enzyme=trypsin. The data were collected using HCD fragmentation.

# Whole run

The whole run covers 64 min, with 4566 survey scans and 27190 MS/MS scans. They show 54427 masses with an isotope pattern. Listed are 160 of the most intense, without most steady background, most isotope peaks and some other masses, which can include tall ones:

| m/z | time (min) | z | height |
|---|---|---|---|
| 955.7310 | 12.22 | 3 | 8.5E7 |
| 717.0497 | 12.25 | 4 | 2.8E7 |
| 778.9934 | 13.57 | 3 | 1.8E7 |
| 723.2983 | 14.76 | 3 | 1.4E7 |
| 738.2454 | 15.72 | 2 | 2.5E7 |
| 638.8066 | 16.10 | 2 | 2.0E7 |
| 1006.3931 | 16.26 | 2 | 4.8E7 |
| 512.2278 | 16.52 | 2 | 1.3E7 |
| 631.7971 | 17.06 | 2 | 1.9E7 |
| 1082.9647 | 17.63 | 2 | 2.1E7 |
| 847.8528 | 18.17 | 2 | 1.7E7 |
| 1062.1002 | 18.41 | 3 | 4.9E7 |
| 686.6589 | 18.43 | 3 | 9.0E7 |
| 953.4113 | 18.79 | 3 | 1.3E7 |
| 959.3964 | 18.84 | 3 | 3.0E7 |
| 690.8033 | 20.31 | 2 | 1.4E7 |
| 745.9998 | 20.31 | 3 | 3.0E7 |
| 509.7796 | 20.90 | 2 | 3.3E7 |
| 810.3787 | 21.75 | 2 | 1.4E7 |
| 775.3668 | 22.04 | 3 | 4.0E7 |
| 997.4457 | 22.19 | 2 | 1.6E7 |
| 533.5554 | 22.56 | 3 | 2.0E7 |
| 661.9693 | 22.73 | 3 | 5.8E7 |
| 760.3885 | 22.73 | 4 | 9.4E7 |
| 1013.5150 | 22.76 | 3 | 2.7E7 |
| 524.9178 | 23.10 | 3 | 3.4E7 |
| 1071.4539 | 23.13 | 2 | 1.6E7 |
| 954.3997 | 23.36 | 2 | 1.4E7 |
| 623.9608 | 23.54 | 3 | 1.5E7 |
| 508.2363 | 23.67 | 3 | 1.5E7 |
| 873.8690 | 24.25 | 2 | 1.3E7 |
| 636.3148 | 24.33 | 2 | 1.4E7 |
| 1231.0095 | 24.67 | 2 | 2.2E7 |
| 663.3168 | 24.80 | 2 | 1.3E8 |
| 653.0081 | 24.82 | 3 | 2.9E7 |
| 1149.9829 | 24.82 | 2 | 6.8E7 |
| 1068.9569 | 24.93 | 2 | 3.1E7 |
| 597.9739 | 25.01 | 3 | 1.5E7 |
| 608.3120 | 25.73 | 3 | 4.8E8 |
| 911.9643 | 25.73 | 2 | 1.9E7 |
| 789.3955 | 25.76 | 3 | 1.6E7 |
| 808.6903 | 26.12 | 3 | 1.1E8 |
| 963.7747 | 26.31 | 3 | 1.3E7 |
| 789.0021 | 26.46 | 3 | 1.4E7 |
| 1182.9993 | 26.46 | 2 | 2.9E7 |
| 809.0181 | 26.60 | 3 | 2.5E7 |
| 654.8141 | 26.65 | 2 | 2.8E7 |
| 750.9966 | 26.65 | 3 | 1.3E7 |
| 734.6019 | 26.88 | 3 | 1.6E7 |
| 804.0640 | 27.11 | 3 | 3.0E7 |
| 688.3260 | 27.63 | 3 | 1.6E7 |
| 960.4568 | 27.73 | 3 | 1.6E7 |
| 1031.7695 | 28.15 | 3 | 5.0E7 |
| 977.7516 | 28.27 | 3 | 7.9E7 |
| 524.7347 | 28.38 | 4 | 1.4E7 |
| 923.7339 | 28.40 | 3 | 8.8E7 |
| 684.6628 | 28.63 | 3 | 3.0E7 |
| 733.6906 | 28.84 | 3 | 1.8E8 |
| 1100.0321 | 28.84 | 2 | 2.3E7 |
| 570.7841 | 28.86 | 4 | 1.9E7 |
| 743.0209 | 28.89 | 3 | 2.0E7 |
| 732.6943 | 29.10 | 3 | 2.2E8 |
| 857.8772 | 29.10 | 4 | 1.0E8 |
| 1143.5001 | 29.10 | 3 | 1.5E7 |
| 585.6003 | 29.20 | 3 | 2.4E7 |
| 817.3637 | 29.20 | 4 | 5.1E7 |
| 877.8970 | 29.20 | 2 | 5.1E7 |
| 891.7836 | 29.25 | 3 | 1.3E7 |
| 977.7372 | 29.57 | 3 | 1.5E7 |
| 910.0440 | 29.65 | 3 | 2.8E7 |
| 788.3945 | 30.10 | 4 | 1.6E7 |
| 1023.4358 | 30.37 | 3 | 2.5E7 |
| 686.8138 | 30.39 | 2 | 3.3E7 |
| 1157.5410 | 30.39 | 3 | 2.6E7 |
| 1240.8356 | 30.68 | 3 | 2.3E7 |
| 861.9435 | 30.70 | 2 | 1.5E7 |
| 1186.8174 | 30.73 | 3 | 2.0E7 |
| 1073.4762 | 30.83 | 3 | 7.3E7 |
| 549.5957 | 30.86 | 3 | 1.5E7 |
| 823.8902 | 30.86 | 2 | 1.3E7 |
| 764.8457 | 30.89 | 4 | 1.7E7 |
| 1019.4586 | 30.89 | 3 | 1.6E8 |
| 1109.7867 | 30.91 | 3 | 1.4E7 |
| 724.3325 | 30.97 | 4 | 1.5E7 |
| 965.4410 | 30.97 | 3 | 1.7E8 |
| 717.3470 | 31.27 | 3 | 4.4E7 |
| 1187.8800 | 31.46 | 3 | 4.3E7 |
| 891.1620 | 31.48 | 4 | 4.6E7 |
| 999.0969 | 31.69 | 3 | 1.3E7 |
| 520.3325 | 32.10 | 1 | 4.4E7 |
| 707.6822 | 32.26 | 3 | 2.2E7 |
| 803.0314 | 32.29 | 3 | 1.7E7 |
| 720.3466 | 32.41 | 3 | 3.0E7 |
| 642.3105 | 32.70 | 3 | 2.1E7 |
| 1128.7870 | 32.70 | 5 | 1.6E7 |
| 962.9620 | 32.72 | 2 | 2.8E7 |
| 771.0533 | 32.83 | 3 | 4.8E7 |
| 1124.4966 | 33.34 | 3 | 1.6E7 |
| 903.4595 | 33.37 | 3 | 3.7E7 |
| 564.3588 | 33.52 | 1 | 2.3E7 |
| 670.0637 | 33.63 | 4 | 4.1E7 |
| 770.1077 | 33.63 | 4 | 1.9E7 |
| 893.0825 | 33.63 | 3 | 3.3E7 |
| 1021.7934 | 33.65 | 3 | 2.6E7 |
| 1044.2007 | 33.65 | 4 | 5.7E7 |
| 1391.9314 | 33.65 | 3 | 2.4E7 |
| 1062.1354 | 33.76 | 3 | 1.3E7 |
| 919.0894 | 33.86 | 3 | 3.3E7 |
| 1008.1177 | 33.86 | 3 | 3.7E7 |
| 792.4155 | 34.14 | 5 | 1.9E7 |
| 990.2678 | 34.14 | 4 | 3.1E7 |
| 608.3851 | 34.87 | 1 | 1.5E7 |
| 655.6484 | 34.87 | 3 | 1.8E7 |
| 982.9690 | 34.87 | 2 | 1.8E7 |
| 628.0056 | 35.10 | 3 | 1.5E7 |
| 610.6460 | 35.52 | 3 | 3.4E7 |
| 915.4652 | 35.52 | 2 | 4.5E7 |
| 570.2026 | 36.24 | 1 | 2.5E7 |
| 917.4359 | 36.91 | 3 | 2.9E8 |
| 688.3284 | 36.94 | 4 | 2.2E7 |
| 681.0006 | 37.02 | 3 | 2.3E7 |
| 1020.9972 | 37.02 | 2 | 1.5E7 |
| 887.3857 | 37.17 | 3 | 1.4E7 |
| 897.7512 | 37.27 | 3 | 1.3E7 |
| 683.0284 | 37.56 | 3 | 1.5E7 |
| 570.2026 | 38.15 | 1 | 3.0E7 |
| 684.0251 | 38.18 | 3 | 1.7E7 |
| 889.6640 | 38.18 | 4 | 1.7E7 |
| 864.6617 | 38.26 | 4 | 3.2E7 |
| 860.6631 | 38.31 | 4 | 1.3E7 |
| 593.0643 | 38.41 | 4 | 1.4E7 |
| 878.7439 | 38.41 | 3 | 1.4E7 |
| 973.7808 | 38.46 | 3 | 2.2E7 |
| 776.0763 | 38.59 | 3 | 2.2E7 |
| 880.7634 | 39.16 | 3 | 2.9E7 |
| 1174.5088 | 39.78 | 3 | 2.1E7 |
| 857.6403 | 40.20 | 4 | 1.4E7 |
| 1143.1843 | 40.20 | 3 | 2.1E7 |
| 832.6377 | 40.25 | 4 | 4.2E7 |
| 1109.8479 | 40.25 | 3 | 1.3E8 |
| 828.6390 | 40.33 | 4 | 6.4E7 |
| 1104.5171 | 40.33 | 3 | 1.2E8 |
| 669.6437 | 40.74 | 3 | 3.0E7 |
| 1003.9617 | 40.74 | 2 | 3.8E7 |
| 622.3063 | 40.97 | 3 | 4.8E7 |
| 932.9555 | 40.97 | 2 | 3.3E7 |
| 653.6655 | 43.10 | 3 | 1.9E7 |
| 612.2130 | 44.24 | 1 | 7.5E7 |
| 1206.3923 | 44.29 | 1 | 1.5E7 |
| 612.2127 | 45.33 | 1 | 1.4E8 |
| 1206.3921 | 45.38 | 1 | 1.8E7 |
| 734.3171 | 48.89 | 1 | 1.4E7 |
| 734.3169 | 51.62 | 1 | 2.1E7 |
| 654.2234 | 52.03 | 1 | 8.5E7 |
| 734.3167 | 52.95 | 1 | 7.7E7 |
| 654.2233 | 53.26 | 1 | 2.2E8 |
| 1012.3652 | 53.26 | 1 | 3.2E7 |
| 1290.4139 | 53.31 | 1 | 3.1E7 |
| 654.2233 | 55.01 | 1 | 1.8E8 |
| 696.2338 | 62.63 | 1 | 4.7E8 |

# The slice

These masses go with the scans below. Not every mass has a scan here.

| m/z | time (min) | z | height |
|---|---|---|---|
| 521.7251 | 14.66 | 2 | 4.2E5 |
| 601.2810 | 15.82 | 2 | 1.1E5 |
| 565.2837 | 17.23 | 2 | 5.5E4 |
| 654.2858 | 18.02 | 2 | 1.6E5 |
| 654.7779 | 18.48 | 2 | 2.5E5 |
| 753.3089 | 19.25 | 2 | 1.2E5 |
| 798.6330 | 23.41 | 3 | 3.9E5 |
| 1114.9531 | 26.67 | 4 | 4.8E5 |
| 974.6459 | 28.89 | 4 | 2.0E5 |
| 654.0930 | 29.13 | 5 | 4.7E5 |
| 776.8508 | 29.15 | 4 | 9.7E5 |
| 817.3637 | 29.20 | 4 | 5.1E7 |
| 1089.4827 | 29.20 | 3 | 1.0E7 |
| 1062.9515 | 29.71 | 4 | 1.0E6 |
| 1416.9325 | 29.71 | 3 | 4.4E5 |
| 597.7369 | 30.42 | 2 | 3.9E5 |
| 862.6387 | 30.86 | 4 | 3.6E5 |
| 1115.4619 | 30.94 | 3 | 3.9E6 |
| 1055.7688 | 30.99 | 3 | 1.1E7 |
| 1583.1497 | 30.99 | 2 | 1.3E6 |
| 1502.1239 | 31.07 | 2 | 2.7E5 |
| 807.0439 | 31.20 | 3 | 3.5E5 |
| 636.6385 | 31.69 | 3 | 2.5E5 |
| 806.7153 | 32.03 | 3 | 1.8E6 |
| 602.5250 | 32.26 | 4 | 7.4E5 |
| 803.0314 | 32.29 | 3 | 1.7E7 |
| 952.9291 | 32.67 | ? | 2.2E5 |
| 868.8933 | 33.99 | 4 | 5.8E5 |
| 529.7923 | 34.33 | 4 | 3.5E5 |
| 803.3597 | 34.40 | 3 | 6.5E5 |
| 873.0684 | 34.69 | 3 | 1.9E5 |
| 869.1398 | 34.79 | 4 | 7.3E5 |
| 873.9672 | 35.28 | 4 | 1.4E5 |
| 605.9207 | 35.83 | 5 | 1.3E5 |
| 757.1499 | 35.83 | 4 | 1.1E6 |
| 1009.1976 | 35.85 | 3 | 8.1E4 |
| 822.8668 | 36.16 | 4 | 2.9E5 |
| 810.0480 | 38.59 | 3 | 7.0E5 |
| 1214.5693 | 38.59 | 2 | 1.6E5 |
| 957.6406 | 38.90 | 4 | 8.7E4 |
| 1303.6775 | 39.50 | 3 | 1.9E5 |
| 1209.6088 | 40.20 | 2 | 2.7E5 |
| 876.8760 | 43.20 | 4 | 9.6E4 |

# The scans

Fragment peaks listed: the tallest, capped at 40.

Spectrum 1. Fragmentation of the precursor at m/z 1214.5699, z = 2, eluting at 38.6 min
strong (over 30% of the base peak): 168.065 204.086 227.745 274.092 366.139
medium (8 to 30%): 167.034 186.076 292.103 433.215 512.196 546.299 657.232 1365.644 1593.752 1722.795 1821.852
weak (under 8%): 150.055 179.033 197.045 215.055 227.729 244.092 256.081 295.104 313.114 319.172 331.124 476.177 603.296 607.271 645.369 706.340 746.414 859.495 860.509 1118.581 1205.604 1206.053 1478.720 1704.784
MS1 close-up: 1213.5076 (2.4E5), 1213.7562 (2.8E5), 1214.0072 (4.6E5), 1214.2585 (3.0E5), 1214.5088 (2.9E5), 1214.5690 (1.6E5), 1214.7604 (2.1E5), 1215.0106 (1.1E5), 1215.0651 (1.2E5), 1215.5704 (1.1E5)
Matched peaks: 319.172 [y3] | 433.215 [y4] | 546.299 [y5] | 645.369 [y6] | 746.414 [y7] | 859.495 [y8] | 1118.581 [y11] | 1205.604 [y12] | 1365.644 [y13] | 1478.720 [y14] | 1593.752 [y15] | 1722.795 [y16] | 1821.852 [y17] | 244.092 [b2] | 331.124 [b3] | 607.271 [b5] | 706.340 [b6] | 1704.784 [y16-H2O] | 313.114 [b3-H2O] | 476.177 [b4-H2O] | 1206.053 [prec-NH3++]
Sequence: ENSYIVEDIC(+57.02)SGSDLTVINSGR
Estimated probability: 99%

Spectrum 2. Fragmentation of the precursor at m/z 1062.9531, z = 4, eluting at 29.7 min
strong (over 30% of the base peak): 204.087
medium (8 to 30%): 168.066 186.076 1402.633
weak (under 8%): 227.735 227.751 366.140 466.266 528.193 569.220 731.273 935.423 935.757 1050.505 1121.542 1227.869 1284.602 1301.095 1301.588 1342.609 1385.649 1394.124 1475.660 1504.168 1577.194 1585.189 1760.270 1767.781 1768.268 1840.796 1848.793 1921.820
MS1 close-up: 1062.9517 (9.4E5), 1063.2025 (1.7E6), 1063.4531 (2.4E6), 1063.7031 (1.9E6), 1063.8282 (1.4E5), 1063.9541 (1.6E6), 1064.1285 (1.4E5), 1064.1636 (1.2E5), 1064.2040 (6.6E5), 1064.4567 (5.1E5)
Matched peaks: 466.266 [y4] | 1050.505 [y9] | 1121.542 [y10] | 1284.602 [y11] | 1385.649 [y12] | 168.066 [HexNAc-2H2O] | 186.076 [HexNAc-H2O] | 204.087 [HexNAc] | 366.140 [HexHexNAc] | 528.193 [Hex2HexNAc] | 935.423 [Y1+++] | 1301.095 [Y0++] | 1402.633 [Y1++] | 1475.660 [Y1+Fuc++] | 1504.168 [Y2++] | 1577.194 [Y2+Fuc++] | 1585.189 [Y3++] | 935.757 [Y1+++ iso1] | 1301.588 [Y0++ iso1]
Sequence: ILDQAC(+57.02)GTDN(+1647.61)QTYASSC(+57.02)HLFATK
Estimated probability: 90%

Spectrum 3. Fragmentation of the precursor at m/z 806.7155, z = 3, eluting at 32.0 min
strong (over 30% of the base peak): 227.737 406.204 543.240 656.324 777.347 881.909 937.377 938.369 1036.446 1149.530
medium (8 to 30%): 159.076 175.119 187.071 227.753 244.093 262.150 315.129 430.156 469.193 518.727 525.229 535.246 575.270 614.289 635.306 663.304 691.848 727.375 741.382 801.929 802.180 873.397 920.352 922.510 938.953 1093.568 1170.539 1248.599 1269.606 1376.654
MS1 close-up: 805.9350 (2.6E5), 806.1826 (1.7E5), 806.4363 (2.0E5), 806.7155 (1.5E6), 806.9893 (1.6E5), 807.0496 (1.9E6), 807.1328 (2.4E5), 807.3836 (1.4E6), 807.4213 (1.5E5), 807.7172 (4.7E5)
Matched peaks: 175.119 [y1] | 262.150 [y2] | 406.204 [y4] | 535.246 [y5] | 663.304 [y6] | 777.347 [y7] | 937.377 [y8] | 469.193 [y8++] | 1036.446 [y9] | 518.727 [y9++] | 1149.530 [y10] | 575.270 [y10++] | 1248.599 [y11] | 1376.654 [y12] | 881.909 [y16++] | 187.071 [b2] | 315.129 [b3] | 430.156 [b4] | 543.240 [b5] | 656.324 [b6] | 1170.539 [b11] | 1269.606 [b12] | 920.352 [y8-NH3] | 873.397 [y16-NH3++] | 525.229 [b5-H2O] | 159.076 [a2] | 244.093 [internal-QD]
Sequence: GEQDLISNGQQVLVC(+57.02)NQEGSSR
Estimated probability: 99%

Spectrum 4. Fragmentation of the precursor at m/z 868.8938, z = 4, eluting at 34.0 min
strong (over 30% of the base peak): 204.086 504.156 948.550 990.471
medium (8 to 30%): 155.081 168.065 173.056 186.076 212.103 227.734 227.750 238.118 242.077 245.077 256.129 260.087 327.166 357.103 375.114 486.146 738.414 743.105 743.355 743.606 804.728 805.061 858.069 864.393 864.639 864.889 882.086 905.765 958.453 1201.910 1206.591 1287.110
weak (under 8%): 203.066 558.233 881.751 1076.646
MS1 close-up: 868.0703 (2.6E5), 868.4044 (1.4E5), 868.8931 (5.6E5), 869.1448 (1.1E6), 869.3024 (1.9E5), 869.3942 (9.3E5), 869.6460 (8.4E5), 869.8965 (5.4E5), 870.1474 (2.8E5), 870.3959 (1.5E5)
Matched peaks: 738.414 [y6] | 948.550 [y8] | 1076.646 [y9] | 1206.591 [y21++] | 804.728 [y21+++] | 858.069 [y22+++] | 881.751 [y23+++] | 990.471 [y27+++] | 173.056 [b2] | 260.087 [b3] | 375.114 [b4] | 504.156 [b5] | 242.077 [b3-H2O] | 357.103 [b4-H2O] | 486.146 [b5-H2O] | 864.393 [prec-H2O++++] | 864.639 [prec-NH3++++] | 155.081 [internal-PG] | 203.066 [internal-SD] | 212.103 [internal-PN] | 238.118 [internal-PGT-H2O] | 245.077 [internal-DE] | 256.129 [internal-PGT] | 327.166 [internal-PGTA] | 558.233 [internal-PGTAAC(+57.02)] | 805.061 [y21+++ iso1] | 864.889 [prec-NH3++++ iso1] | 882.086 [y23+++ iso1]
Sequence: DGSDEPGTAAC(+57.02)PNGSFHC(+57.02)TNTGYKPLYILSSR
Estimated probability: 90%

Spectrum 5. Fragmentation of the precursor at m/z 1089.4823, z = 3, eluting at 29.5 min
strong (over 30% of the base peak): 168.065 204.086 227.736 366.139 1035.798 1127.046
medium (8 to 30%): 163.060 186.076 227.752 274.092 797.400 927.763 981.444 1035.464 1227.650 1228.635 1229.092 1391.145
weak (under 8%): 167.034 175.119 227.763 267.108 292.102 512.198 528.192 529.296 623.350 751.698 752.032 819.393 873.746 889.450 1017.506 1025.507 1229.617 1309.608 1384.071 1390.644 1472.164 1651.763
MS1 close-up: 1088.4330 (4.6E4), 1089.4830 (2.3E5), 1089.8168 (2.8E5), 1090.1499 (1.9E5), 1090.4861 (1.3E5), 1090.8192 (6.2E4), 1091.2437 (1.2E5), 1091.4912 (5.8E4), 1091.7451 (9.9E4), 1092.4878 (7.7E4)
Matched peaks: 175.119 [y1] | 623.350 [y5] | 889.450 [y7] | 1017.506 [y8] | 1227.650 [y10] | 267.108 [b2] | 168.065 [HexNAc-2H2O] | 186.076 [HexNAc-H2O] | 204.086 [HexNAc] | 366.139 [HexHexNAc] | 528.192 [Hex2HexNAc] | 751.698 [Y1+++] | 819.393 [Y2+++] | 981.444 [Y5+++] | 1025.507 [Y0++] | 1127.046 [Y1++] | 1309.608 [Y3++] | 1390.644 [Y4++] | 752.032 [Y1+++ iso1] | 1391.145 [Y4++ iso1]
Sequence: HENNTNLPIQHEFSLTR, glycosylated (about 1216 Da of glycan, composition uncertain)
Estimated probability: 90%

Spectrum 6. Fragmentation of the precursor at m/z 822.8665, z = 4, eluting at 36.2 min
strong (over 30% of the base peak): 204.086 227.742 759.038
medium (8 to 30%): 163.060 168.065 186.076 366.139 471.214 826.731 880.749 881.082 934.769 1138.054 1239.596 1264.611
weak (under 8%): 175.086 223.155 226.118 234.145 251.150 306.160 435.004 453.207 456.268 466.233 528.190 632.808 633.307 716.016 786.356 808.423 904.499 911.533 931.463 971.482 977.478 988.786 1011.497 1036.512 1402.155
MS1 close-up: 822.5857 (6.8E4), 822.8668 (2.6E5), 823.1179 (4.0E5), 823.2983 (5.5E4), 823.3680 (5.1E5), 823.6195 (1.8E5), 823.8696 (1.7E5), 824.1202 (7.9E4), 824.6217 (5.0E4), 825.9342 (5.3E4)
Matched peaks: 234.145 [y2] | 808.423 [y7] | 471.214 [b3] | 786.356 [b6] | 1264.611 [b10] | 632.808 [b10++] | 453.207 [b3-H2O] | 306.160 [a2] | 168.065 [HexNAc-2H2O] | 186.076 [HexNAc-H2O] | 204.086 [HexNAc] | 366.139 [HexHexNAc] | 528.190 [Hex2HexNAc] | 759.038 [Y1+++] | 826.731 [Y2+++] | 880.749 [Y3+++] | 934.769 [Y4+++] | 988.786 [Y5+++] | 1138.054 [Y1++] | 1239.596 [Y2++] | 223.155 [internal-HI-CO] | 251.150 [internal-HI] | 633.307 [b10++ iso1] | 881.082 [Y3+++ iso1]
Sequence: FWHISDLHLDPN(+1216.42)YTVSK
Estimated probability: 90%

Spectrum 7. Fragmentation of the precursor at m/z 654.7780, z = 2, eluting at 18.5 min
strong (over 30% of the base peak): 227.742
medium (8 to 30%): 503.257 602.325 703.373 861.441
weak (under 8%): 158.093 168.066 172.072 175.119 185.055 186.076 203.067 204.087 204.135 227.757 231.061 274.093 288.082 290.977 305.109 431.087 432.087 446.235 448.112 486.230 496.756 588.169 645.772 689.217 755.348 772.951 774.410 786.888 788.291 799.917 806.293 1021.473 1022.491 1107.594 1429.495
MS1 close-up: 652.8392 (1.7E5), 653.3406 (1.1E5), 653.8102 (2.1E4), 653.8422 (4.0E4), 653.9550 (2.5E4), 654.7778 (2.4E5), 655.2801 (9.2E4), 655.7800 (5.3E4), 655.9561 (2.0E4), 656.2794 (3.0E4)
Matched peaks: 175.119 [y1] | 446.235 [y4] | 503.257 [y5] | 602.325 [y6] | 703.373 [y7] | 774.410 [y8] | 861.441 [y9] | 1021.473 [y10] | 231.061 [b2] | 288.082 [b3] | 448.112 [b4] | 806.293 [b8] | 158.093 [y1-NH3] | 486.230 [y5-NH3] | 431.087 [b4-NH3] | 588.169 [b6-H2O] | 689.217 [b7-H2O] | 788.291 [b8-H2O] | 203.067 [a2] | 645.772 [prec-H2O++]
Sequence: DN(+0.98)GC(+57.02)SATVGPSSR
Estimated probability: 98%

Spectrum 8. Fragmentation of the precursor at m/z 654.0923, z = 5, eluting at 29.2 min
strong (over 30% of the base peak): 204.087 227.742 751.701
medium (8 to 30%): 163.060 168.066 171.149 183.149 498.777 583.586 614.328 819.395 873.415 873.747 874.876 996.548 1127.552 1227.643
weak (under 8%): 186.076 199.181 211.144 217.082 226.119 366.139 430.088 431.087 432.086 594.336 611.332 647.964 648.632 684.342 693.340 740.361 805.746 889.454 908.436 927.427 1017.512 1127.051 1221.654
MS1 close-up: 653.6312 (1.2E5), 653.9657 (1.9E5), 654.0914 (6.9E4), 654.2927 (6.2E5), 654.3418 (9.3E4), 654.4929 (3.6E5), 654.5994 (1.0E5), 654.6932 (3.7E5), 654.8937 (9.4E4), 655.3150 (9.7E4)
Matched peaks: -
Sequence: no confident match

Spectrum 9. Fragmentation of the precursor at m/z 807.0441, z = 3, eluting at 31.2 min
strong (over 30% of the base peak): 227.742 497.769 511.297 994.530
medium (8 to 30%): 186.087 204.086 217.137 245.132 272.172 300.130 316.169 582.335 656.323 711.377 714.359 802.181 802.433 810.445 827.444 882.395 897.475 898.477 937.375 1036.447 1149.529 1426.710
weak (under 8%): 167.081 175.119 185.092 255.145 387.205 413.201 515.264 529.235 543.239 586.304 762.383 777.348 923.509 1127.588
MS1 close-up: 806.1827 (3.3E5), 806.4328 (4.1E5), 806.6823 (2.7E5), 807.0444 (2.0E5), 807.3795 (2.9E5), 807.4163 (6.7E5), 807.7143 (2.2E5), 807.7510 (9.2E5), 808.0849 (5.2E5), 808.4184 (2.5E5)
Relative to scan 3, the neutral mass is about 0.99 Da heavier. Recurring here: that scan's b5, b6, y1, y7, y8, y9 and y10. Moved by the same mass, divided by the ion's charge: that scan's y16++ to 882.395.
Matched peaks: 175.119 [y1] | 777.348 [y7] | 937.375 [y8] | 1036.447 [y9] | 1149.529 [y10] | 882.395 [y16++] | 543.239 [b5] | 656.323 [b6]
Sequence: GEQDLISN(+0.98)GQQVLVC(+57.02)NQEGSSR
Estimated probability: 80%
Other possibilities: anything else, 20%

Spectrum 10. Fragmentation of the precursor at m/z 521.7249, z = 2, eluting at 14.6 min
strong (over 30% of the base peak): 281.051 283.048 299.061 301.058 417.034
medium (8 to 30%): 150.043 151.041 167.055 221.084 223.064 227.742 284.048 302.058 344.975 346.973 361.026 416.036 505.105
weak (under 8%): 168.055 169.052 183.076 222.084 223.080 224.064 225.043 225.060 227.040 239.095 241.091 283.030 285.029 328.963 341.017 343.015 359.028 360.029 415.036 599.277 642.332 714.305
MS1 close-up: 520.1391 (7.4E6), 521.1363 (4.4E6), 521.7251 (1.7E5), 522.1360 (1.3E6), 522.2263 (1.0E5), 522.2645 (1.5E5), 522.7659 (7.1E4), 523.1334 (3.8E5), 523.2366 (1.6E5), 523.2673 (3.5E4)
Matched peaks: 599.277 [y5] | 714.305 [y6] | 183.076 [b2-H2O]
Sequence: EAQDSSSYR
Estimated probability: 90%

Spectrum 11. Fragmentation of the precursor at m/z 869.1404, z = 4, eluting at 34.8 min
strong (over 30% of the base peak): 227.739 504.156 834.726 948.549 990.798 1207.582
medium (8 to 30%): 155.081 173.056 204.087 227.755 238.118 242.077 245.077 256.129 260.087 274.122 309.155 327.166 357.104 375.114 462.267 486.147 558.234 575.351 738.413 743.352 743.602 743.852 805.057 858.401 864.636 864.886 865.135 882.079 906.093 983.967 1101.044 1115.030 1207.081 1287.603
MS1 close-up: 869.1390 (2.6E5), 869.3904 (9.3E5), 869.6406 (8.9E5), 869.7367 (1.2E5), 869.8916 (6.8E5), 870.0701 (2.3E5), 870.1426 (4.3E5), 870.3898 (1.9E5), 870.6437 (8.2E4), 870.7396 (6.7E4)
Compared with scan 4, the neutral mass is about 0.99 Da heavier. Shared peaks include scan 4's b2, b3, b4, b5, y6 and y8. Shifted by that mass, divided by the ion's charge: scan 4's y21++ to 1207.081, y21+++ to 805.057, y22+++ to 858.401, y23+++ to 882.079, y27+++ to 990.798.
Matched peaks: 462.267 [y4] | 575.351 [y5] | 738.413 [y6] | 948.549 [y8] | 1101.044 [y19++] | 1207.081 [y21++] | 805.057 [y21+++] | 858.401 [y22+++] | 882.079 [y23+++] | 990.798 [y27+++] | 173.056 [b2] | 260.087 [b3] | 375.114 [b4] | 504.156 [b5] | 242.077 [b3-H2O] | 357.104 [b4-H2O] | 486.147 [b5-H2O] | 864.636 [prec-H2O++++] | 864.886 [prec-NH3++++] | 155.081 [internal-PG] | 238.118 [internal-PGT-H2O] | 245.077 [internal-DE] | 256.129 [internal-PGT] | 327.166 [internal-PGTA] | 558.234 [internal-PGTAAC(+57.02)] | 865.135 [prec-NH3++++ iso1] | 1207.582 [y21++ iso1]
Sequence: DGSDEPGTAAC(+57.02)PN(+0.98)GSFHC(+57.02)TNTGYKPLYILSSR
Estimated probability: 85%
Other possibilities: anything else, 15%

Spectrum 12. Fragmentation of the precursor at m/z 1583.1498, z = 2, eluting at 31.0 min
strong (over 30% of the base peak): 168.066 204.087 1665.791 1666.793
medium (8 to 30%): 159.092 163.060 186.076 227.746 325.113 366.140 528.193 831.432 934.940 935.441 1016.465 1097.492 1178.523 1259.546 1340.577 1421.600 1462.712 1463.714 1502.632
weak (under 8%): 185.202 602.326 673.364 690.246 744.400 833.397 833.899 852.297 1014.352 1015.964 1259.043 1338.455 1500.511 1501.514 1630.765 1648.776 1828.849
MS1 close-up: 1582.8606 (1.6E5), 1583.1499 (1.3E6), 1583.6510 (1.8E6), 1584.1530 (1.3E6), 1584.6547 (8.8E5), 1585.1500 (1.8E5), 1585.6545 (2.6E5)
Matched peaks: 602.326 [y5] | 673.364 [y6] | 744.400 [y7] | 831.432 [y8] | 168.066 [HexNAc-2H2O] | 186.076 [HexNAc-H2O] | 204.087 [HexNAc] | 366.140 [HexHexNAc] | 528.193 [Hex2HexNAc] | 833.397 [Y1++] | 934.940 [Y2++] | 1015.964 [Y3++] | 1462.712 [Y0] | 1665.791 [Y1] | 159.092 [imm(W)] | 833.899 [Y1++ iso1] | 935.441 [Y2++ iso1] | 1463.714 [Y0 iso1] | 1666.793 [Y1 iso1]
Sequence: SLWN(+1702.58)MSAANNNIK
Estimated probability: 90%

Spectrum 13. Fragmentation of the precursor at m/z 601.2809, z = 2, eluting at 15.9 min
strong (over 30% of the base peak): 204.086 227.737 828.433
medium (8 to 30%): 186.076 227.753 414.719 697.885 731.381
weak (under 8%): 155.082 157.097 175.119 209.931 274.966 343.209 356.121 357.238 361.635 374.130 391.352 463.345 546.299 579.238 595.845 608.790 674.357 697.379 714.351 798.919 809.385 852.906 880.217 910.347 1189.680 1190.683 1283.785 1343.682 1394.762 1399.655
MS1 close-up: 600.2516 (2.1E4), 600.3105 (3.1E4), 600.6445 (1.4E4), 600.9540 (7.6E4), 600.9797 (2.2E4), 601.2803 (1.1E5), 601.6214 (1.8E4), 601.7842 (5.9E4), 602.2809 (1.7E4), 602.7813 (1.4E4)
Matched peaks: 175.119 [y1] | 546.299 [y6] | 674.357 [y8] | 731.381 [y9] | 828.433 [y10] | 414.719 [y10++] | 374.130 [b5] | 714.351 [y9-NH3] | 356.121 [b5-H2O]
Sequence: GGDGSPGGAGATAAR
Estimated probability: 90%

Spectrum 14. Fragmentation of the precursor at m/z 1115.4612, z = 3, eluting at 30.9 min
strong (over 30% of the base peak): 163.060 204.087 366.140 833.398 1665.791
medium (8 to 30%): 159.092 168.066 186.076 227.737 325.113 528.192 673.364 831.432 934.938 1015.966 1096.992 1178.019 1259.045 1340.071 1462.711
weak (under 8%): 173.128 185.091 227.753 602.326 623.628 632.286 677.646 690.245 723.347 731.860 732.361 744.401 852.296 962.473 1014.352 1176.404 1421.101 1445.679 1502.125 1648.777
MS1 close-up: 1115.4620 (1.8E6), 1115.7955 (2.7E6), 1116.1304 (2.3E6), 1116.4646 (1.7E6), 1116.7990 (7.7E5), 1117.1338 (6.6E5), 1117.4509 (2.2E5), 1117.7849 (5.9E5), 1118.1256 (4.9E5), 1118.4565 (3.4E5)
Matched peaks: 602.326 [y5] | 673.364 [y6] | 744.401 [y7] | 831.432 [y8] | 962.473 [y9] | 632.286 [b5] | 173.128 [a2] | 168.066 [HexNAc-2H2O] | 186.076 [HexNAc-H2O] | 204.087 [HexNAc] | 366.140 [HexHexNAc] | 528.192 [Hex2HexNAc] | 623.628 [Y2+++] | 677.646 [Y3+++] | 731.860 [Y0++] | 833.398 [Y1++] | 934.938 [Y2++] | 1015.966 [Y3++] | 1096.992 [Y4++] | 1178.019 [Y5++] | 1462.711 [Y0] | 1665.791 [Y1] | 159.092 [imm(W)] | 732.361 [Y0++ iso1]
Sequence: SLWNMSAANNNIK, glycosylated (about 1882 Da of glycan, composition uncertain)
Estimated probability: 90%

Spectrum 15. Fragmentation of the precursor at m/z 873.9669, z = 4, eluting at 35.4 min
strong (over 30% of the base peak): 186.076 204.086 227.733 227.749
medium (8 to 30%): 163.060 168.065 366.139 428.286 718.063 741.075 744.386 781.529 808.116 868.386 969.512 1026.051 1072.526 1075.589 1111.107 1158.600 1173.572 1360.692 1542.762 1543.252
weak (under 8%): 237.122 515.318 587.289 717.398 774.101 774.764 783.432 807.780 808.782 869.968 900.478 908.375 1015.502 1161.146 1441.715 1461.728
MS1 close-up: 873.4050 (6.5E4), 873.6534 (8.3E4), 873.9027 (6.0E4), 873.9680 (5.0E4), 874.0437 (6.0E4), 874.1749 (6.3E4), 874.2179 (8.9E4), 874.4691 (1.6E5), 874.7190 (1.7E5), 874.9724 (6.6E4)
Matched peaks: 428.286 [y4] | 515.318 [y5] | 744.386 [y7] | 900.478 [y9] | 1015.502 [y10] | 1072.526 [y11] | 1173.572 [y12] | 587.289 [y12++] | 783.432 [b7] | 969.512 [b18++] | 1026.051 [b19++] | 1075.589 [b20++] | 717.398 [b20+++] | 1111.107 [b21++] | 741.075 [b21+++] | 774.101 [b22+++] | 807.780 [b23+++] | 808.116 [b23+++ iso1]
Sequence: TSPQQKLIIVEGCQRQGAIVAVTGDGVNDSPALK
Estimated probability: 90%

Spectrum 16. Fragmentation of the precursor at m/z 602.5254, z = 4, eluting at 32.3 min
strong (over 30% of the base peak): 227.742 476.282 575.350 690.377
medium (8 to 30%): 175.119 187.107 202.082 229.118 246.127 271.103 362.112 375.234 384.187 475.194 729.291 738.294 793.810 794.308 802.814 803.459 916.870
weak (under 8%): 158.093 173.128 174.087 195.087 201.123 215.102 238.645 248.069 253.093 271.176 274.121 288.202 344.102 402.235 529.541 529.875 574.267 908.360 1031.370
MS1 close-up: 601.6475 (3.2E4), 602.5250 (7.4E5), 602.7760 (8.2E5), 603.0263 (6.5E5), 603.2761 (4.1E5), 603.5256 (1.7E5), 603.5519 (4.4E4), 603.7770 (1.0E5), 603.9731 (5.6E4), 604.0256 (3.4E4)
Matched peaks: 175.119 [y1] | 288.202 [y2] | 375.234 [y3] | 476.282 [y4] | 238.645 [y4++] | 575.350 [y5] | 690.377 [y6] | 803.459 [y7] | 402.235 [y7++] | 202.082 [b2] | 362.112 [b3] | 475.194 [b4] | 574.267 [b5] | 738.294 [b13++] | 802.814 [b14++] | 916.870 [b16++] | 158.093 [y1-NH3] | 271.176 [y2-NH3] | 344.102 [b3-H2O] | 729.291 [b13-H2O++] | 793.810 [b14-H2O++] | 794.308 [b14-NH3++] | 908.360 [b16-NH3++] | 174.087 [a2] | 173.128 [internal-VT-CO] | 187.107 [internal-DV-CO] | 195.087 [internal-GH] | 201.123 [internal-VT] | 215.102 [internal-DV] | 229.118 [internal-ID] | 246.127 [internal-C(+57.02)I-CO] | 248.069 [internal-SC(+57.02)] | 274.121 [internal-C(+57.02)I]
Sequence: NSC(+57.02)IVC(+57.02)NMGHSNTEIDVTSLR
Estimated probability: 99%

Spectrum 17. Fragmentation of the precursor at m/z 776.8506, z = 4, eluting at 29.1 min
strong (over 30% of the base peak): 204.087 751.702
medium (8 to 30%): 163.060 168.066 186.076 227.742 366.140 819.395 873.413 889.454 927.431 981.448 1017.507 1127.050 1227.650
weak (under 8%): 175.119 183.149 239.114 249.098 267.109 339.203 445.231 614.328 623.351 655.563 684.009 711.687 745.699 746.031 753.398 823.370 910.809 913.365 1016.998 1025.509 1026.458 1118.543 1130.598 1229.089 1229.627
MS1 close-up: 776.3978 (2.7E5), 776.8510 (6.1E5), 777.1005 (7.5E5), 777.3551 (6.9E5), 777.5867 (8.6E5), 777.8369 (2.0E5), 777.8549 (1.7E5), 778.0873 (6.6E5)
Matched peaks: 175.119 [y1] | 623.351 [y5] | 889.454 [y7] | 445.231 [y7++] | 1017.507 [y8] | 1130.598 [y9] | 1227.650 [y10] | 614.328 [y10++] | 267.109 [b2] | 823.370 [b7] | 249.098 [b2-H2O] | 239.114 [a2] | 168.066 [HexNAc-2H2O] | 186.076 [HexNAc-H2O] | 204.087 [HexNAc] | 366.140 [HexHexNAc] | 684.009 [Y0+++] | 751.702 [Y1+++] | 819.395 [Y2+++] | 873.413 [Y3+++] | 927.431 [Y4+++] | 981.448 [Y5+++] | 1025.509 [Y0++] | 1127.050 [Y1++] | 339.203 [internal-PIQ]
Sequence: HEN(+1054.37)NTNLPIQHEFSLTR
Estimated probability: 90%

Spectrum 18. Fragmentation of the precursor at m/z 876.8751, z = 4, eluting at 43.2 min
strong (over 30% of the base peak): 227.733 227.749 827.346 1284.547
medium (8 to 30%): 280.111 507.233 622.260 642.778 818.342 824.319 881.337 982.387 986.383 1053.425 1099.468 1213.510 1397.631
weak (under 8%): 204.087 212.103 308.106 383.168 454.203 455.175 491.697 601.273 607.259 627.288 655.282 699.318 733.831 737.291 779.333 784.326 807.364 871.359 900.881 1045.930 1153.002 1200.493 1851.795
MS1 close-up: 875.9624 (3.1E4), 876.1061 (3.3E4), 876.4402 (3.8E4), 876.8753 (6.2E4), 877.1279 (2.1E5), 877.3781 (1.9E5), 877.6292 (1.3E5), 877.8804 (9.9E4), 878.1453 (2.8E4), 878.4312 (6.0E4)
Matched peaks: 507.233 [y4] | 622.260 [y5] | 737.291 [y6] | 824.319 [y7] | 881.337 [y8] | 982.387 [y9] | 491.697 [y9++] | 1053.425 [y10] | 1200.493 [y11] | 827.346 [y16++] | 900.881 [y17++] | 655.282 [b6] | 784.326 [b7] | 871.359 [b8] | 986.383 [b9] | 1099.468 [b10] | 1213.510 [b11] | 607.259 [b11++] | 1284.547 [b12] | 642.778 [b12++] | 1397.631 [b13] | 699.318 [b13++] | 779.333 [b14++] | 1851.795 [b16] | 1153.002 [b21++] | 818.342 [y16-H2O++] | 627.288 [a6] | 212.103 [internal-PN] | 280.111 [internal-C(+57.02)F-CO] | 308.106 [internal-C(+57.02)F] | 383.168 [internal-PNGN] | 454.203 [internal-PNGNA] | 455.175 [internal-C(+57.02)FF] | 601.273 [internal-PNGNAF]
Sequence: (-17.03)-QTFTGHESDINAIC(+57.02)FFPNGNAFATGSDDATC(+57.02)R
Estimated probability: 99%

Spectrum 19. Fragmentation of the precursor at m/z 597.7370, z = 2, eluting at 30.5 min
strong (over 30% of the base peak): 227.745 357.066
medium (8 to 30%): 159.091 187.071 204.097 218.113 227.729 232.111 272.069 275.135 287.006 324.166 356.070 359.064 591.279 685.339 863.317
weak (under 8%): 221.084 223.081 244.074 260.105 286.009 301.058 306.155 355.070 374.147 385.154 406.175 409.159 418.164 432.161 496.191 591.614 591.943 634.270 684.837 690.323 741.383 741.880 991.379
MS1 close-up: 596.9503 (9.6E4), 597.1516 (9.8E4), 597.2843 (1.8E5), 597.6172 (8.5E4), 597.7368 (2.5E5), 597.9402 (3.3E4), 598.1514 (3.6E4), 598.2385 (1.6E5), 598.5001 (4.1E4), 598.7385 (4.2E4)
Matched peaks: 204.097 [y2] | 260.105 [b2] | 374.147 [b3] | 863.317 [b7] | 991.379 [b8] | 187.071 [y2-NH3] | 232.111 [a2] | 159.091 [imm(W)]
Sequence: C(+57.02)VNMDGWQAN
Estimated probability: 70%
Other possibilities: anything else, 30%

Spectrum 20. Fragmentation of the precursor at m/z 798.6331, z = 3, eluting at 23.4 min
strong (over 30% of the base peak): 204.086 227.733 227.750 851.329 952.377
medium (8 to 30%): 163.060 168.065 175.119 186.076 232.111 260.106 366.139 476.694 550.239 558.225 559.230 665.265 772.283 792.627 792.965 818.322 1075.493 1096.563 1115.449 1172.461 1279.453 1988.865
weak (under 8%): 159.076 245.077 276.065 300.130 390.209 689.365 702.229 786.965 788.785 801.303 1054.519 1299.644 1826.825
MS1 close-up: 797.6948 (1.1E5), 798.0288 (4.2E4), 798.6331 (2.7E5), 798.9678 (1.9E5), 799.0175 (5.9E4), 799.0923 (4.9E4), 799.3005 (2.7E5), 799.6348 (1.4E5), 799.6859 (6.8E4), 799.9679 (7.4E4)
Matched peaks: 175.119 [y1] | 390.209 [y3] | 550.239 [y4] | 665.265 [y5] | 851.329 [y7] | 952.377 [y8] | 476.694 [y8++] | 1115.449 [y9] | 558.225 [y9++] | 1172.461 [y10] | 788.785 [y13++] | 260.106 [b2] | 559.230 [b5] | 818.322 [b7] | 1279.453 [b11] | 702.229 [b6-NH3] | 801.303 [b7-NH3] | 232.111 [a2] | 792.627 [prec-H2O+++] | 159.076 [internal-TG] | 245.077 [internal-DE] | 276.065 [internal-C(+57.02)D] | 300.130 [internal-NGQ] | 792.965 [prec-H2O+++ iso1]
Sequence: C(+57.02)VNGQC(+57.02)VC(+57.02)DEGYTGEDC(+57.02)SQR
Estimated probability: 99%

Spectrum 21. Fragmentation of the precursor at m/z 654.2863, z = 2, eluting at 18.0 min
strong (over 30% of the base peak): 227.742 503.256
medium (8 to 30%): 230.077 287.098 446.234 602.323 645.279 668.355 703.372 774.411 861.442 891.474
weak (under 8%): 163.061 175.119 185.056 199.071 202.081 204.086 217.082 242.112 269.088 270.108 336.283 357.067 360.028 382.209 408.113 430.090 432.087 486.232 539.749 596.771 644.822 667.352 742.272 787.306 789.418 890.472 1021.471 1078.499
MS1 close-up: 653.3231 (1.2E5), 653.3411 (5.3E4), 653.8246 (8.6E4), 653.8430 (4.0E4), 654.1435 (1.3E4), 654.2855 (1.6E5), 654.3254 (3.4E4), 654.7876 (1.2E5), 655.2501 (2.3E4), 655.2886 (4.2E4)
Against scan 7, this peptide measures about 0.98 Da lighter. Shared peaks include scan 7's y1, y4, y5, y6, y7, y8, y9 and y10. Moved by the same mass: that scan's b2 to 230.077, b3 to 287.098.
Matched peaks: 175.119 [y1] | 446.234 [y4] | 503.256 [y5] | 602.323 [y6] | 703.372 [y7] | 774.411 [y8] | 861.442 [y9] | 1021.471 [y10] | 1078.499 [y11] | 539.749 [y11++] | 596.771 [y12++] | 230.077 [b2] | 287.098 [b3] | 486.232 [y5-NH3] | 269.088 [b3-H2O] | 787.306 [b8-H2O] | 202.081 [a2] | 645.279 [prec-H2O++] | 242.112 [internal-GPS]
Sequence: DNGC(+57.02)SATVGPSSR
Estimated probability: 99%

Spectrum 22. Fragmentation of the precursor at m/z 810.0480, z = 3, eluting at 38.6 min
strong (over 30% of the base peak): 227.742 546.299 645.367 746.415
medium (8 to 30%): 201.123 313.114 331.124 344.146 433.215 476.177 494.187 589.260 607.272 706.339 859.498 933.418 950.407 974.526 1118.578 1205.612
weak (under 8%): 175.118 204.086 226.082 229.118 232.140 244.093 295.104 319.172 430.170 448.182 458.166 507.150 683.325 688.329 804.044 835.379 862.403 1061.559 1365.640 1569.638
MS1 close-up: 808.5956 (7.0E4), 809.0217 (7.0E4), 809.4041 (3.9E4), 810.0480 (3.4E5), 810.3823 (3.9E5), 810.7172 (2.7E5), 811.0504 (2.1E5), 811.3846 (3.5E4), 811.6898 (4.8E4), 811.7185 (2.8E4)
Same neutral mass as scan 1, at another charge and at about the same time. The peaks in common include that scan's y4, y5, y6, y7, y8, y11, y12 and y13.
Matched peaks: 175.118 [y1] | 232.140 [y2] | 319.172 [y3] | 433.215 [y4] | 546.299 [y5] | 645.367 [y6] | 746.415 [y7] | 859.498 [y8] | 974.526 [y9] | 1061.559 [y10] | 1118.578 [y11] | 1205.612 [y12] | 1365.640 [y13] | 683.325 [y13++] | 244.093 [b2] | 331.124 [b3] | 494.187 [b4] | 607.272 [b5] | 706.339 [b6] | 835.379 [b7] | 950.407 [b8] | 1569.638 [b14] | 226.082 [b2-H2O] | 313.114 [b3-H2O] | 476.177 [b4-H2O] | 589.260 [b5-H2O] | 688.329 [b6-H2O] | 804.044 [prec-H2O+++] | 201.123 [internal-TV] | 229.118 [internal-VE] | 344.146 [internal-VED]
Sequence: ENSYIVEDIC(+57.02)SGSDLTVINSGR
Estimated probability: 99%

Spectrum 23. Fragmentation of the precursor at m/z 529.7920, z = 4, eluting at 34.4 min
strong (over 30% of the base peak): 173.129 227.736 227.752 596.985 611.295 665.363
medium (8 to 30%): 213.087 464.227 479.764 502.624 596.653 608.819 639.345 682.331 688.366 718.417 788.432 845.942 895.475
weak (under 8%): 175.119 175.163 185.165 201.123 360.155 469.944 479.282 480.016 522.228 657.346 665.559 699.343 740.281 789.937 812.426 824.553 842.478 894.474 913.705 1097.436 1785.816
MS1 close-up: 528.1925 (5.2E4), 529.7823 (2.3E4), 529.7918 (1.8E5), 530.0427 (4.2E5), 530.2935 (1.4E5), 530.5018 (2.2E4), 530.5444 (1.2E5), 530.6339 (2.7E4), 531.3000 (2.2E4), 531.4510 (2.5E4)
Matched peaks: 175.119 [y1] | 464.227 [y4] | 611.295 [y5] | 682.331 [y6] | 608.819 [y10++] | 665.363 [y11++] | 788.432 [y13++] | 845.942 [y14++] | 894.474 [y15++] | 596.653 [y15+++] | 639.345 [y16+++] | 479.764 [y16++++] | 201.123 [b2] | 688.366 [b6] | 502.624 [b13+++] | 173.129 [a2] | 213.087 [internal-PD] | 360.155 [internal-PDF] | 480.016 [y16++++ iso1]
Sequence: SLKPDFVLIRQHAFSMAR
Estimated probability: 99%

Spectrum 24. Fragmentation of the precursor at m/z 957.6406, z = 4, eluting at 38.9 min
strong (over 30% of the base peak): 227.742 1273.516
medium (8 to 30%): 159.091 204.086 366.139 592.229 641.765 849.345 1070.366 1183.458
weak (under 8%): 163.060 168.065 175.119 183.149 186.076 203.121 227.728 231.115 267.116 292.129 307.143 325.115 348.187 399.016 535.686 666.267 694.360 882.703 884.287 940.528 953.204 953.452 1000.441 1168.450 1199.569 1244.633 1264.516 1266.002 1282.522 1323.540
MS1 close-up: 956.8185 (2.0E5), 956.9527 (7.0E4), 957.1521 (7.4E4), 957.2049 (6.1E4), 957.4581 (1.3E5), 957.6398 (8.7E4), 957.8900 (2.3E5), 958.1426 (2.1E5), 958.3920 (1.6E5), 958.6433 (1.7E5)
Matched peaks: 307.143 [y2] | 666.267 [y5] | 1168.450 [y20++] | 1273.516 [y22++] | 849.345 [y22+++] | 884.287 [b8] | 1070.366 [b9] | 1183.458 [b10] | 1282.522 [b11] | 1264.516 [b11-H2O] | 267.116 [a2] | 159.091 [imm(W)]
Sequence: MYC(+57.02)GADGEWLVPIGNC(+57.02)LC(+57.02)NAGHEEQNGEC(+57.02)QAC(+57.02)K
Estimated probability: 60%
Other possibilities: anything else, 40%

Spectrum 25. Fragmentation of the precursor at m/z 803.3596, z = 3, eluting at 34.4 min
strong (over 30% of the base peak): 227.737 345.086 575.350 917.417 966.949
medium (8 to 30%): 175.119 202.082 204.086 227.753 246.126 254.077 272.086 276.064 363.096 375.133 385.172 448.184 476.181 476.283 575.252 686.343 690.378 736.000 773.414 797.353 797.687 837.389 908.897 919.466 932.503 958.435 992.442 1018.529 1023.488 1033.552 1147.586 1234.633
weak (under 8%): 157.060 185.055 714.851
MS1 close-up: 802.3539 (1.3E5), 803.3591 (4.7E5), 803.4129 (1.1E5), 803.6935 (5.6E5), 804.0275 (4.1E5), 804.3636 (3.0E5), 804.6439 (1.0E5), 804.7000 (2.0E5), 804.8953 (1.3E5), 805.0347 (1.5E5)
Against scan 16, the neutral mass is about 0.98 Da heavier. Recurring here: scan 16's y1, y4, y5 and y6. Shifted by that mass: scan 16's b3 to 363.096, b4 to 476.181, b5 to 575.252.
Matched peaks: 175.119 [y1] | 476.283 [y4] | 575.350 [y5] | 690.378 [y6] | 932.503 [y8] | 1033.552 [y9] | 1147.586 [y10] | 1234.633 [y11] | 686.343 [y12++] | 714.851 [y13++] | 837.389 [y15++] | 917.417 [y16++] | 966.949 [y17++] | 1023.488 [y18++] | 363.096 [b3] | 476.181 [b4] | 575.252 [b5] | 908.897 [y16-NH3++] | 958.435 [y17-NH3++] | 185.055 [b2-H2O] | 345.086 [b3-H2O] | 448.184 [a4] | 797.353 [prec-H2O+++] | 797.687 [prec-NH3+++] | 202.082 [internal-SN]
Sequence: N(+0.98)SC(+57.02)IVC(+57.02)NMGHSNTEIDVTSLR
Estimated probability: 98%

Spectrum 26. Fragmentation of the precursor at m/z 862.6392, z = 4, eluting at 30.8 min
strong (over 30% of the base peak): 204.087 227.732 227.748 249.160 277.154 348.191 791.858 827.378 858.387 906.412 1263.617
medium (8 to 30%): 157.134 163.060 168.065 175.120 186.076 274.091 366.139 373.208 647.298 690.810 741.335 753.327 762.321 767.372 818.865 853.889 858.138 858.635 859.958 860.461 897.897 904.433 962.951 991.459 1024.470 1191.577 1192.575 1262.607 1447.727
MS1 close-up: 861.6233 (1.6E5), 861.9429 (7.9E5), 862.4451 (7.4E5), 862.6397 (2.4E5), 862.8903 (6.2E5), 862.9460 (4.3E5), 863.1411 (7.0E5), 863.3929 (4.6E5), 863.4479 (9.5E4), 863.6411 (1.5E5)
Matched peaks: 175.120 [y1] | 767.372 [y7] | 904.433 [y8] | 991.459 [y9] | 647.298 [y12++] | 690.810 [y13++] | 741.335 [y14++] | 791.858 [y15++] | 827.378 [y16++] | 906.412 [y18++] | 962.951 [y19++] | 1024.470 [y30+++] | 762.321 [b15++] | 818.865 [b16++] | 897.897 [b18++] | 853.889 [y17-H2O++] | 753.327 [b15-H2O++] | 858.138 [prec-H2O++++] | 858.387 [prec-NH3++++] | 858.635 [prec-NH3++++ iso1]
Sequence: GSMTSLESSHSGFSQLSAATTSSSQSHSSSMISR
Estimated probability: 90%
Probable second peptide in the scan: YIAIASTTVETAEPEK, charge 2, m/z 861.94; its peaks: 277.154 [b2] | 348.191 [b3] | 373.208 [y3] | 1191.577 [y11] | 1262.607 [y12] | 1447.727 [b14]

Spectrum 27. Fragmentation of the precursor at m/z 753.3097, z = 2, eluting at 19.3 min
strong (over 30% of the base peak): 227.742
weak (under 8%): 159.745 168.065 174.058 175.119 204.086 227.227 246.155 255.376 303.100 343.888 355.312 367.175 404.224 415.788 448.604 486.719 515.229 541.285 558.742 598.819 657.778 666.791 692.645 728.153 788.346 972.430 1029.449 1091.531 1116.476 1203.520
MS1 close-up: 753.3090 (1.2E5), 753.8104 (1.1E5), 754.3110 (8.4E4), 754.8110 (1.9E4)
Matched peaks: 175.119 [y1] | 246.155 [y2] | 404.224 [y4] | 541.285 [y5] | 788.346 [y7] | 972.430 [y9] | 486.719 [y9++] | 1029.449 [y10] | 515.229 [y10++] | 1116.476 [y11] | 558.742 [y11++] | 1203.520 [y12] | 174.058 [b1] | 303.100 [b2] | 657.778 [y13-H2O++] | 367.175 [internal-HSAA]
Sequence: (+42.01)-MESSGPSSC(+57.02)HSAAR
Estimated probability: 99%

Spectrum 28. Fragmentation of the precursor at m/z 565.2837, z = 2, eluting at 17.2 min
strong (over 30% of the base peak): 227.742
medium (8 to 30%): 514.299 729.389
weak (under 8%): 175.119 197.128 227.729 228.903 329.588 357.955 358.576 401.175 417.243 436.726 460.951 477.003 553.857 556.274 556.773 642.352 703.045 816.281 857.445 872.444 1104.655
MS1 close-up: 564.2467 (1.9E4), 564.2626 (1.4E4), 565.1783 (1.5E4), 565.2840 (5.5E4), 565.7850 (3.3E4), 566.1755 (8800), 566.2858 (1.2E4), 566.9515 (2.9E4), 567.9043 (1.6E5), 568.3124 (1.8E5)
Matched peaks: 175.119 [y1] | 417.243 [y3] | 514.299 [y4] | 642.352 [y5] | 729.389 [y6] | 857.445 [y7] | 401.175 [b4] | 556.274 [prec-H2O++] | 556.773 [prec-NH3++]
Sequence: ASNQSQPLER
Estimated probability: 99%

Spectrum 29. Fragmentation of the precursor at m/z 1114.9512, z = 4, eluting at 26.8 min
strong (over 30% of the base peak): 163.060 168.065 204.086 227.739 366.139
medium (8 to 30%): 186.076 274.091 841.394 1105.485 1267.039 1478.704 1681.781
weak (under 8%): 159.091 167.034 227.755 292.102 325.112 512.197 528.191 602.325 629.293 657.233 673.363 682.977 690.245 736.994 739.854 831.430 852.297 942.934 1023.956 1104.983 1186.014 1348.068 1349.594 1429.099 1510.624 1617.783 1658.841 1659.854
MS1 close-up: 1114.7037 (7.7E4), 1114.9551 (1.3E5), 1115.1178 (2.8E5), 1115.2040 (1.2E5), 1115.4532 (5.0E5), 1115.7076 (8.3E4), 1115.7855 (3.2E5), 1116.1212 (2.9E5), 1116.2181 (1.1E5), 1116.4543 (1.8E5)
Matched peaks: 602.325 [y5] | 673.363 [y6] | 831.430 [y8] | 1105.485 [b10] | 168.065 [HexNAc-2H2O] | 186.076 [HexNAc-H2O] | 204.086 [HexNAc] | 274.091 [NeuAc-H2O] | 292.102 [NeuAc] | 366.139 [HexHexNAc] | 512.197 [HexHexNAcFuc] | 528.191 [Hex2HexNAc] | 657.233 [HexHexNAcNeuAc] | 682.977 [Y3+++] | 736.994 [Y4+++] | 739.854 [Y0++] | 841.394 [Y1++] | 942.934 [Y2++] | 1023.956 [Y3++] | 1104.983 [Y4++] | 1186.014 [Y5++] | 1478.704 [Y0] | 1681.781 [Y1] | 159.091 [imm(W)]
Sequence: SLWNM(+15.99)SAANNNIK carrying about 2977 Da of N-glycan of unsettled composition, taking the precursor as the M+1 isotope peak
Estimated probability: 90%

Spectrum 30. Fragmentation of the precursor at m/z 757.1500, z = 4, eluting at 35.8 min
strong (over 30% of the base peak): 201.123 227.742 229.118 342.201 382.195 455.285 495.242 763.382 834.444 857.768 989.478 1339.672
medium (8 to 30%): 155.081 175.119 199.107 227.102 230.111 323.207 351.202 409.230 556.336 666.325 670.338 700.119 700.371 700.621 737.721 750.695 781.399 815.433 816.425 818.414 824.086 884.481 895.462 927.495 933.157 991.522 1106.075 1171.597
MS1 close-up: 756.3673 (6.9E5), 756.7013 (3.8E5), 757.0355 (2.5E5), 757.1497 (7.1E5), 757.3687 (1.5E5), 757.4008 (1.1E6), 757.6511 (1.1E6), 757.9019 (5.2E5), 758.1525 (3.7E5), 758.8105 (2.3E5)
Matched peaks: 175.119 [y1] | 409.230 [y3] | 666.325 [y6] | 763.382 [y7] | 382.195 [y7++] | 989.478 [y9] | 495.242 [y9++] | 1339.672 [y13] | 670.338 [y13++] | 834.444 [y16++] | 927.495 [y18++] | 991.522 [y19++] | 1106.075 [y22++] | 737.721 [y22+++] | 1171.597 [y23++] | 781.399 [y23+++] | 824.086 [y24+++] | 857.768 [y25+++] | 895.462 [y26+++] | 933.157 [y27+++] | 700.119 [y27++++] | 229.118 [b2] | 342.201 [b3] | 455.285 [b4] | 556.336 [b5] | 815.433 [b7] | 201.123 [a2] | 155.081 [internal-PG] | 199.107 [internal-PE-CO] | 227.102 [internal-PE] | 230.111 [internal-TQ] | 351.202 [internal-PGPV] | 700.371 [y27++++ iso1] | 700.621 [y27++++ iso2]
Sequence: DILITQMGTAQSVSLKPGPVPEPGAEPHR
Estimated probability: 99%

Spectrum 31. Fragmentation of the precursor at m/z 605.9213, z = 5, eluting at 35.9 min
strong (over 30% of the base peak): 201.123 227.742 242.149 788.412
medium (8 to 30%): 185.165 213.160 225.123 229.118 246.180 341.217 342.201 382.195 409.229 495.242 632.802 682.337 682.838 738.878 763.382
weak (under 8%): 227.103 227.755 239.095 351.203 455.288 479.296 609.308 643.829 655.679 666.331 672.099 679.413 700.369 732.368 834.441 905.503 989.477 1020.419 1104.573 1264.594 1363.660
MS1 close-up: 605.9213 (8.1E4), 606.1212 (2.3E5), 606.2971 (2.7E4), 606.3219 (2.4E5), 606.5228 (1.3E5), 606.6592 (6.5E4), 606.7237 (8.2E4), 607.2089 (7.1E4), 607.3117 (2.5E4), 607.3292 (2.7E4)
The same neutral mass as scan 30, in a different charge state and at about the same time. Recurring here: that scan's b4, y3, y6, y7, y7++, y9, y9++ and y16++.
Matched peaks: 409.229 [y3] | 609.308 [y5] | 666.331 [y6] | 763.382 [y7] | 382.195 [y7++] | 989.477 [y9] | 495.242 [y9++] | 834.441 [y16++] | 229.118 [b2] | 342.201 [b3] | 455.288 [b4] | 201.123 [a2] | 351.203 [internal-PGPV]
Sequence: DILITQMGTAQSVSLKPGPVPEPGAEPHR
Estimated probability: 90%
Probable second peptide in the scan: LQVIVC(+57.02)SATLHSFDVK, charge 3, m/z 606.33; its peaks: 242.149 [b2] | 246.180 [y2] | 341.217 [b3] | 732.368 [y6] | 1264.594 [y11] | 1363.660 [y12]

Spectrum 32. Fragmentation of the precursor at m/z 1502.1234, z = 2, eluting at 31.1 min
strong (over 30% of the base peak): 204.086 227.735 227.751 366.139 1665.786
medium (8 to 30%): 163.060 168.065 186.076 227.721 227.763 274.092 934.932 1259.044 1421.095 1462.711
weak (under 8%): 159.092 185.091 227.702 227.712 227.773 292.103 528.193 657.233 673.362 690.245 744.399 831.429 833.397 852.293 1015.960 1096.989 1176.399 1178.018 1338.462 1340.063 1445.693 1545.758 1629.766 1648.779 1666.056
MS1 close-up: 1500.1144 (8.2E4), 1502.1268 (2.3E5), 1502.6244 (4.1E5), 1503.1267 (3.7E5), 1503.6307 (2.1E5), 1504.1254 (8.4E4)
Matched peaks: -
Sequence: unidentified

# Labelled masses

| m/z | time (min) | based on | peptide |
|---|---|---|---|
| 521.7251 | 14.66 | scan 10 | EAQDSSSYR |
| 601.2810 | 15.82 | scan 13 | GGDGSPGGAGATAAR |
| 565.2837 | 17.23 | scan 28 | ASNQSQPLER |
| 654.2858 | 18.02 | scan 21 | DNGC(+57.02)SATVGPSSR |
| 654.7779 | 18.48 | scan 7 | DN(+0.98)GC(+57.02)SATVGPSSR |
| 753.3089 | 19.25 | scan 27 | (+42.01)-MESSGPSSC(+57.02)HSAAR |
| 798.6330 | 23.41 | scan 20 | C(+57.02)VNGQC(+57.02)VC(+57.02)DEGYTGEDC(+57.02)SQR |
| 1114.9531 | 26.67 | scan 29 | SLWNM(+15.99)SAANNNIK with an N-glycan of about 2977 Da, composition not settled, taking the precursor as the M+1 isotope peak |
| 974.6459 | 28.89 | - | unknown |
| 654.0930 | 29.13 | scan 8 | unknown |
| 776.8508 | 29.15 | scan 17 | HEN(+1054.37)NTNLPIQHEFSLTR |
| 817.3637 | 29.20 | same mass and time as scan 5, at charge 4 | HENNTNLPIQHEFSLTR carrying about 1216 Da of N-glycan of unsettled composition |
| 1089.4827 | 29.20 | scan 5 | HENNTNLPIQHEFSLTR, glycosylated (about 1216 Da of glycan, composition uncertain) |
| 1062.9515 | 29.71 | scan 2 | ILDQAC(+57.02)GTDN(+1647.61)QTYASSC(+57.02)HLFATK |
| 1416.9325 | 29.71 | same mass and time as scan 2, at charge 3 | ILDQAC(+57.02)GTDN(+1647.61)QTYASSC(+57.02)HLFATK |
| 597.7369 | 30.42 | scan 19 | C(+57.02)VNMDGWQAN (uncertain) |
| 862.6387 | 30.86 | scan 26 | GSMTSLESSHSGFSQLSAATTSSSQSHSSSMISR |
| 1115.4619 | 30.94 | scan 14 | SLWNMSAANNNIK plus an N-glycan near 1882 Da; its composition is open |
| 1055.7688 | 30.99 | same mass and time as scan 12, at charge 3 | SLWN(+1702.58)MSAANNNIK |
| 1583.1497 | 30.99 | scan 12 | SLWN(+1702.58)MSAANNNIK |
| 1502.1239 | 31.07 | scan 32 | unknown |
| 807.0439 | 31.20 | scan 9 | GEQDLISN(+0.98)GQQVLVC(+57.02)NQEGSSR (uncertain) |
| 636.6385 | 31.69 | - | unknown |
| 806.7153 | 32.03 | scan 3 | GEQDLISNGQQVLVC(+57.02)NQEGSSR |
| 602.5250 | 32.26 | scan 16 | NSC(+57.02)IVC(+57.02)NMGHSNTEIDVTSLR |
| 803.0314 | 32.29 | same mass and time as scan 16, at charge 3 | NSC(+57.02)IVC(+57.02)NMGHSNTEIDVTSLR |
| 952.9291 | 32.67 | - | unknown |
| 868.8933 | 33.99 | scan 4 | DGSDEPGTAAC(+57.02)PNGSFHC(+57.02)TNTGYKPLYILSSR |
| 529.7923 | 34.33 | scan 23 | SLKPDFVLIRQHAFSMAR |
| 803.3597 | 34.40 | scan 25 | N(+0.98)SC(+57.02)IVC(+57.02)NMGHSNTEIDVTSLR |
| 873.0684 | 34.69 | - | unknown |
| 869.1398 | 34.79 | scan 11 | DGSDEPGTAAC(+57.02)PN(+0.98)GSFHC(+57.02)TNTGYKPLYILSSR |
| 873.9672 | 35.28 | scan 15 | TSPQQKLIIVEGCQRQGAIVAVTGDGVNDSPALK |
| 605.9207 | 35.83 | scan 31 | DILITQMGTAQSVSLKPGPVPEPGAEPHR |
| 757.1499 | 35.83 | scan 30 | DILITQMGTAQSVSLKPGPVPEPGAEPHR |
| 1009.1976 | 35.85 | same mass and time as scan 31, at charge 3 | DILITQMGTAQSVSLKPGPVPEPGAEPHR |
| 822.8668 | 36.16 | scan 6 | FWHISDLHLDPN(+1216.42)YTVSK |
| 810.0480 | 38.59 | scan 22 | ENSYIVEDIC(+57.02)SGSDLTVINSGR |
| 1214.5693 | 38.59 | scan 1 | ENSYIVEDIC(+57.02)SGSDLTVINSGR |
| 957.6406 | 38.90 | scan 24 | MYC(+57.02)GADGEWLVPIGNC(+57.02)LC(+57.02)NAGHEEQNGEC(+57.02)QAC(+57.02)K (uncertain) |
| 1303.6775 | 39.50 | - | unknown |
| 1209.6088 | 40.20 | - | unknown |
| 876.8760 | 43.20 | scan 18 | (-17.03)-QTFTGHESDINAIC(+57.02)FFPNGNAFATGSDDATC(+57.02)R |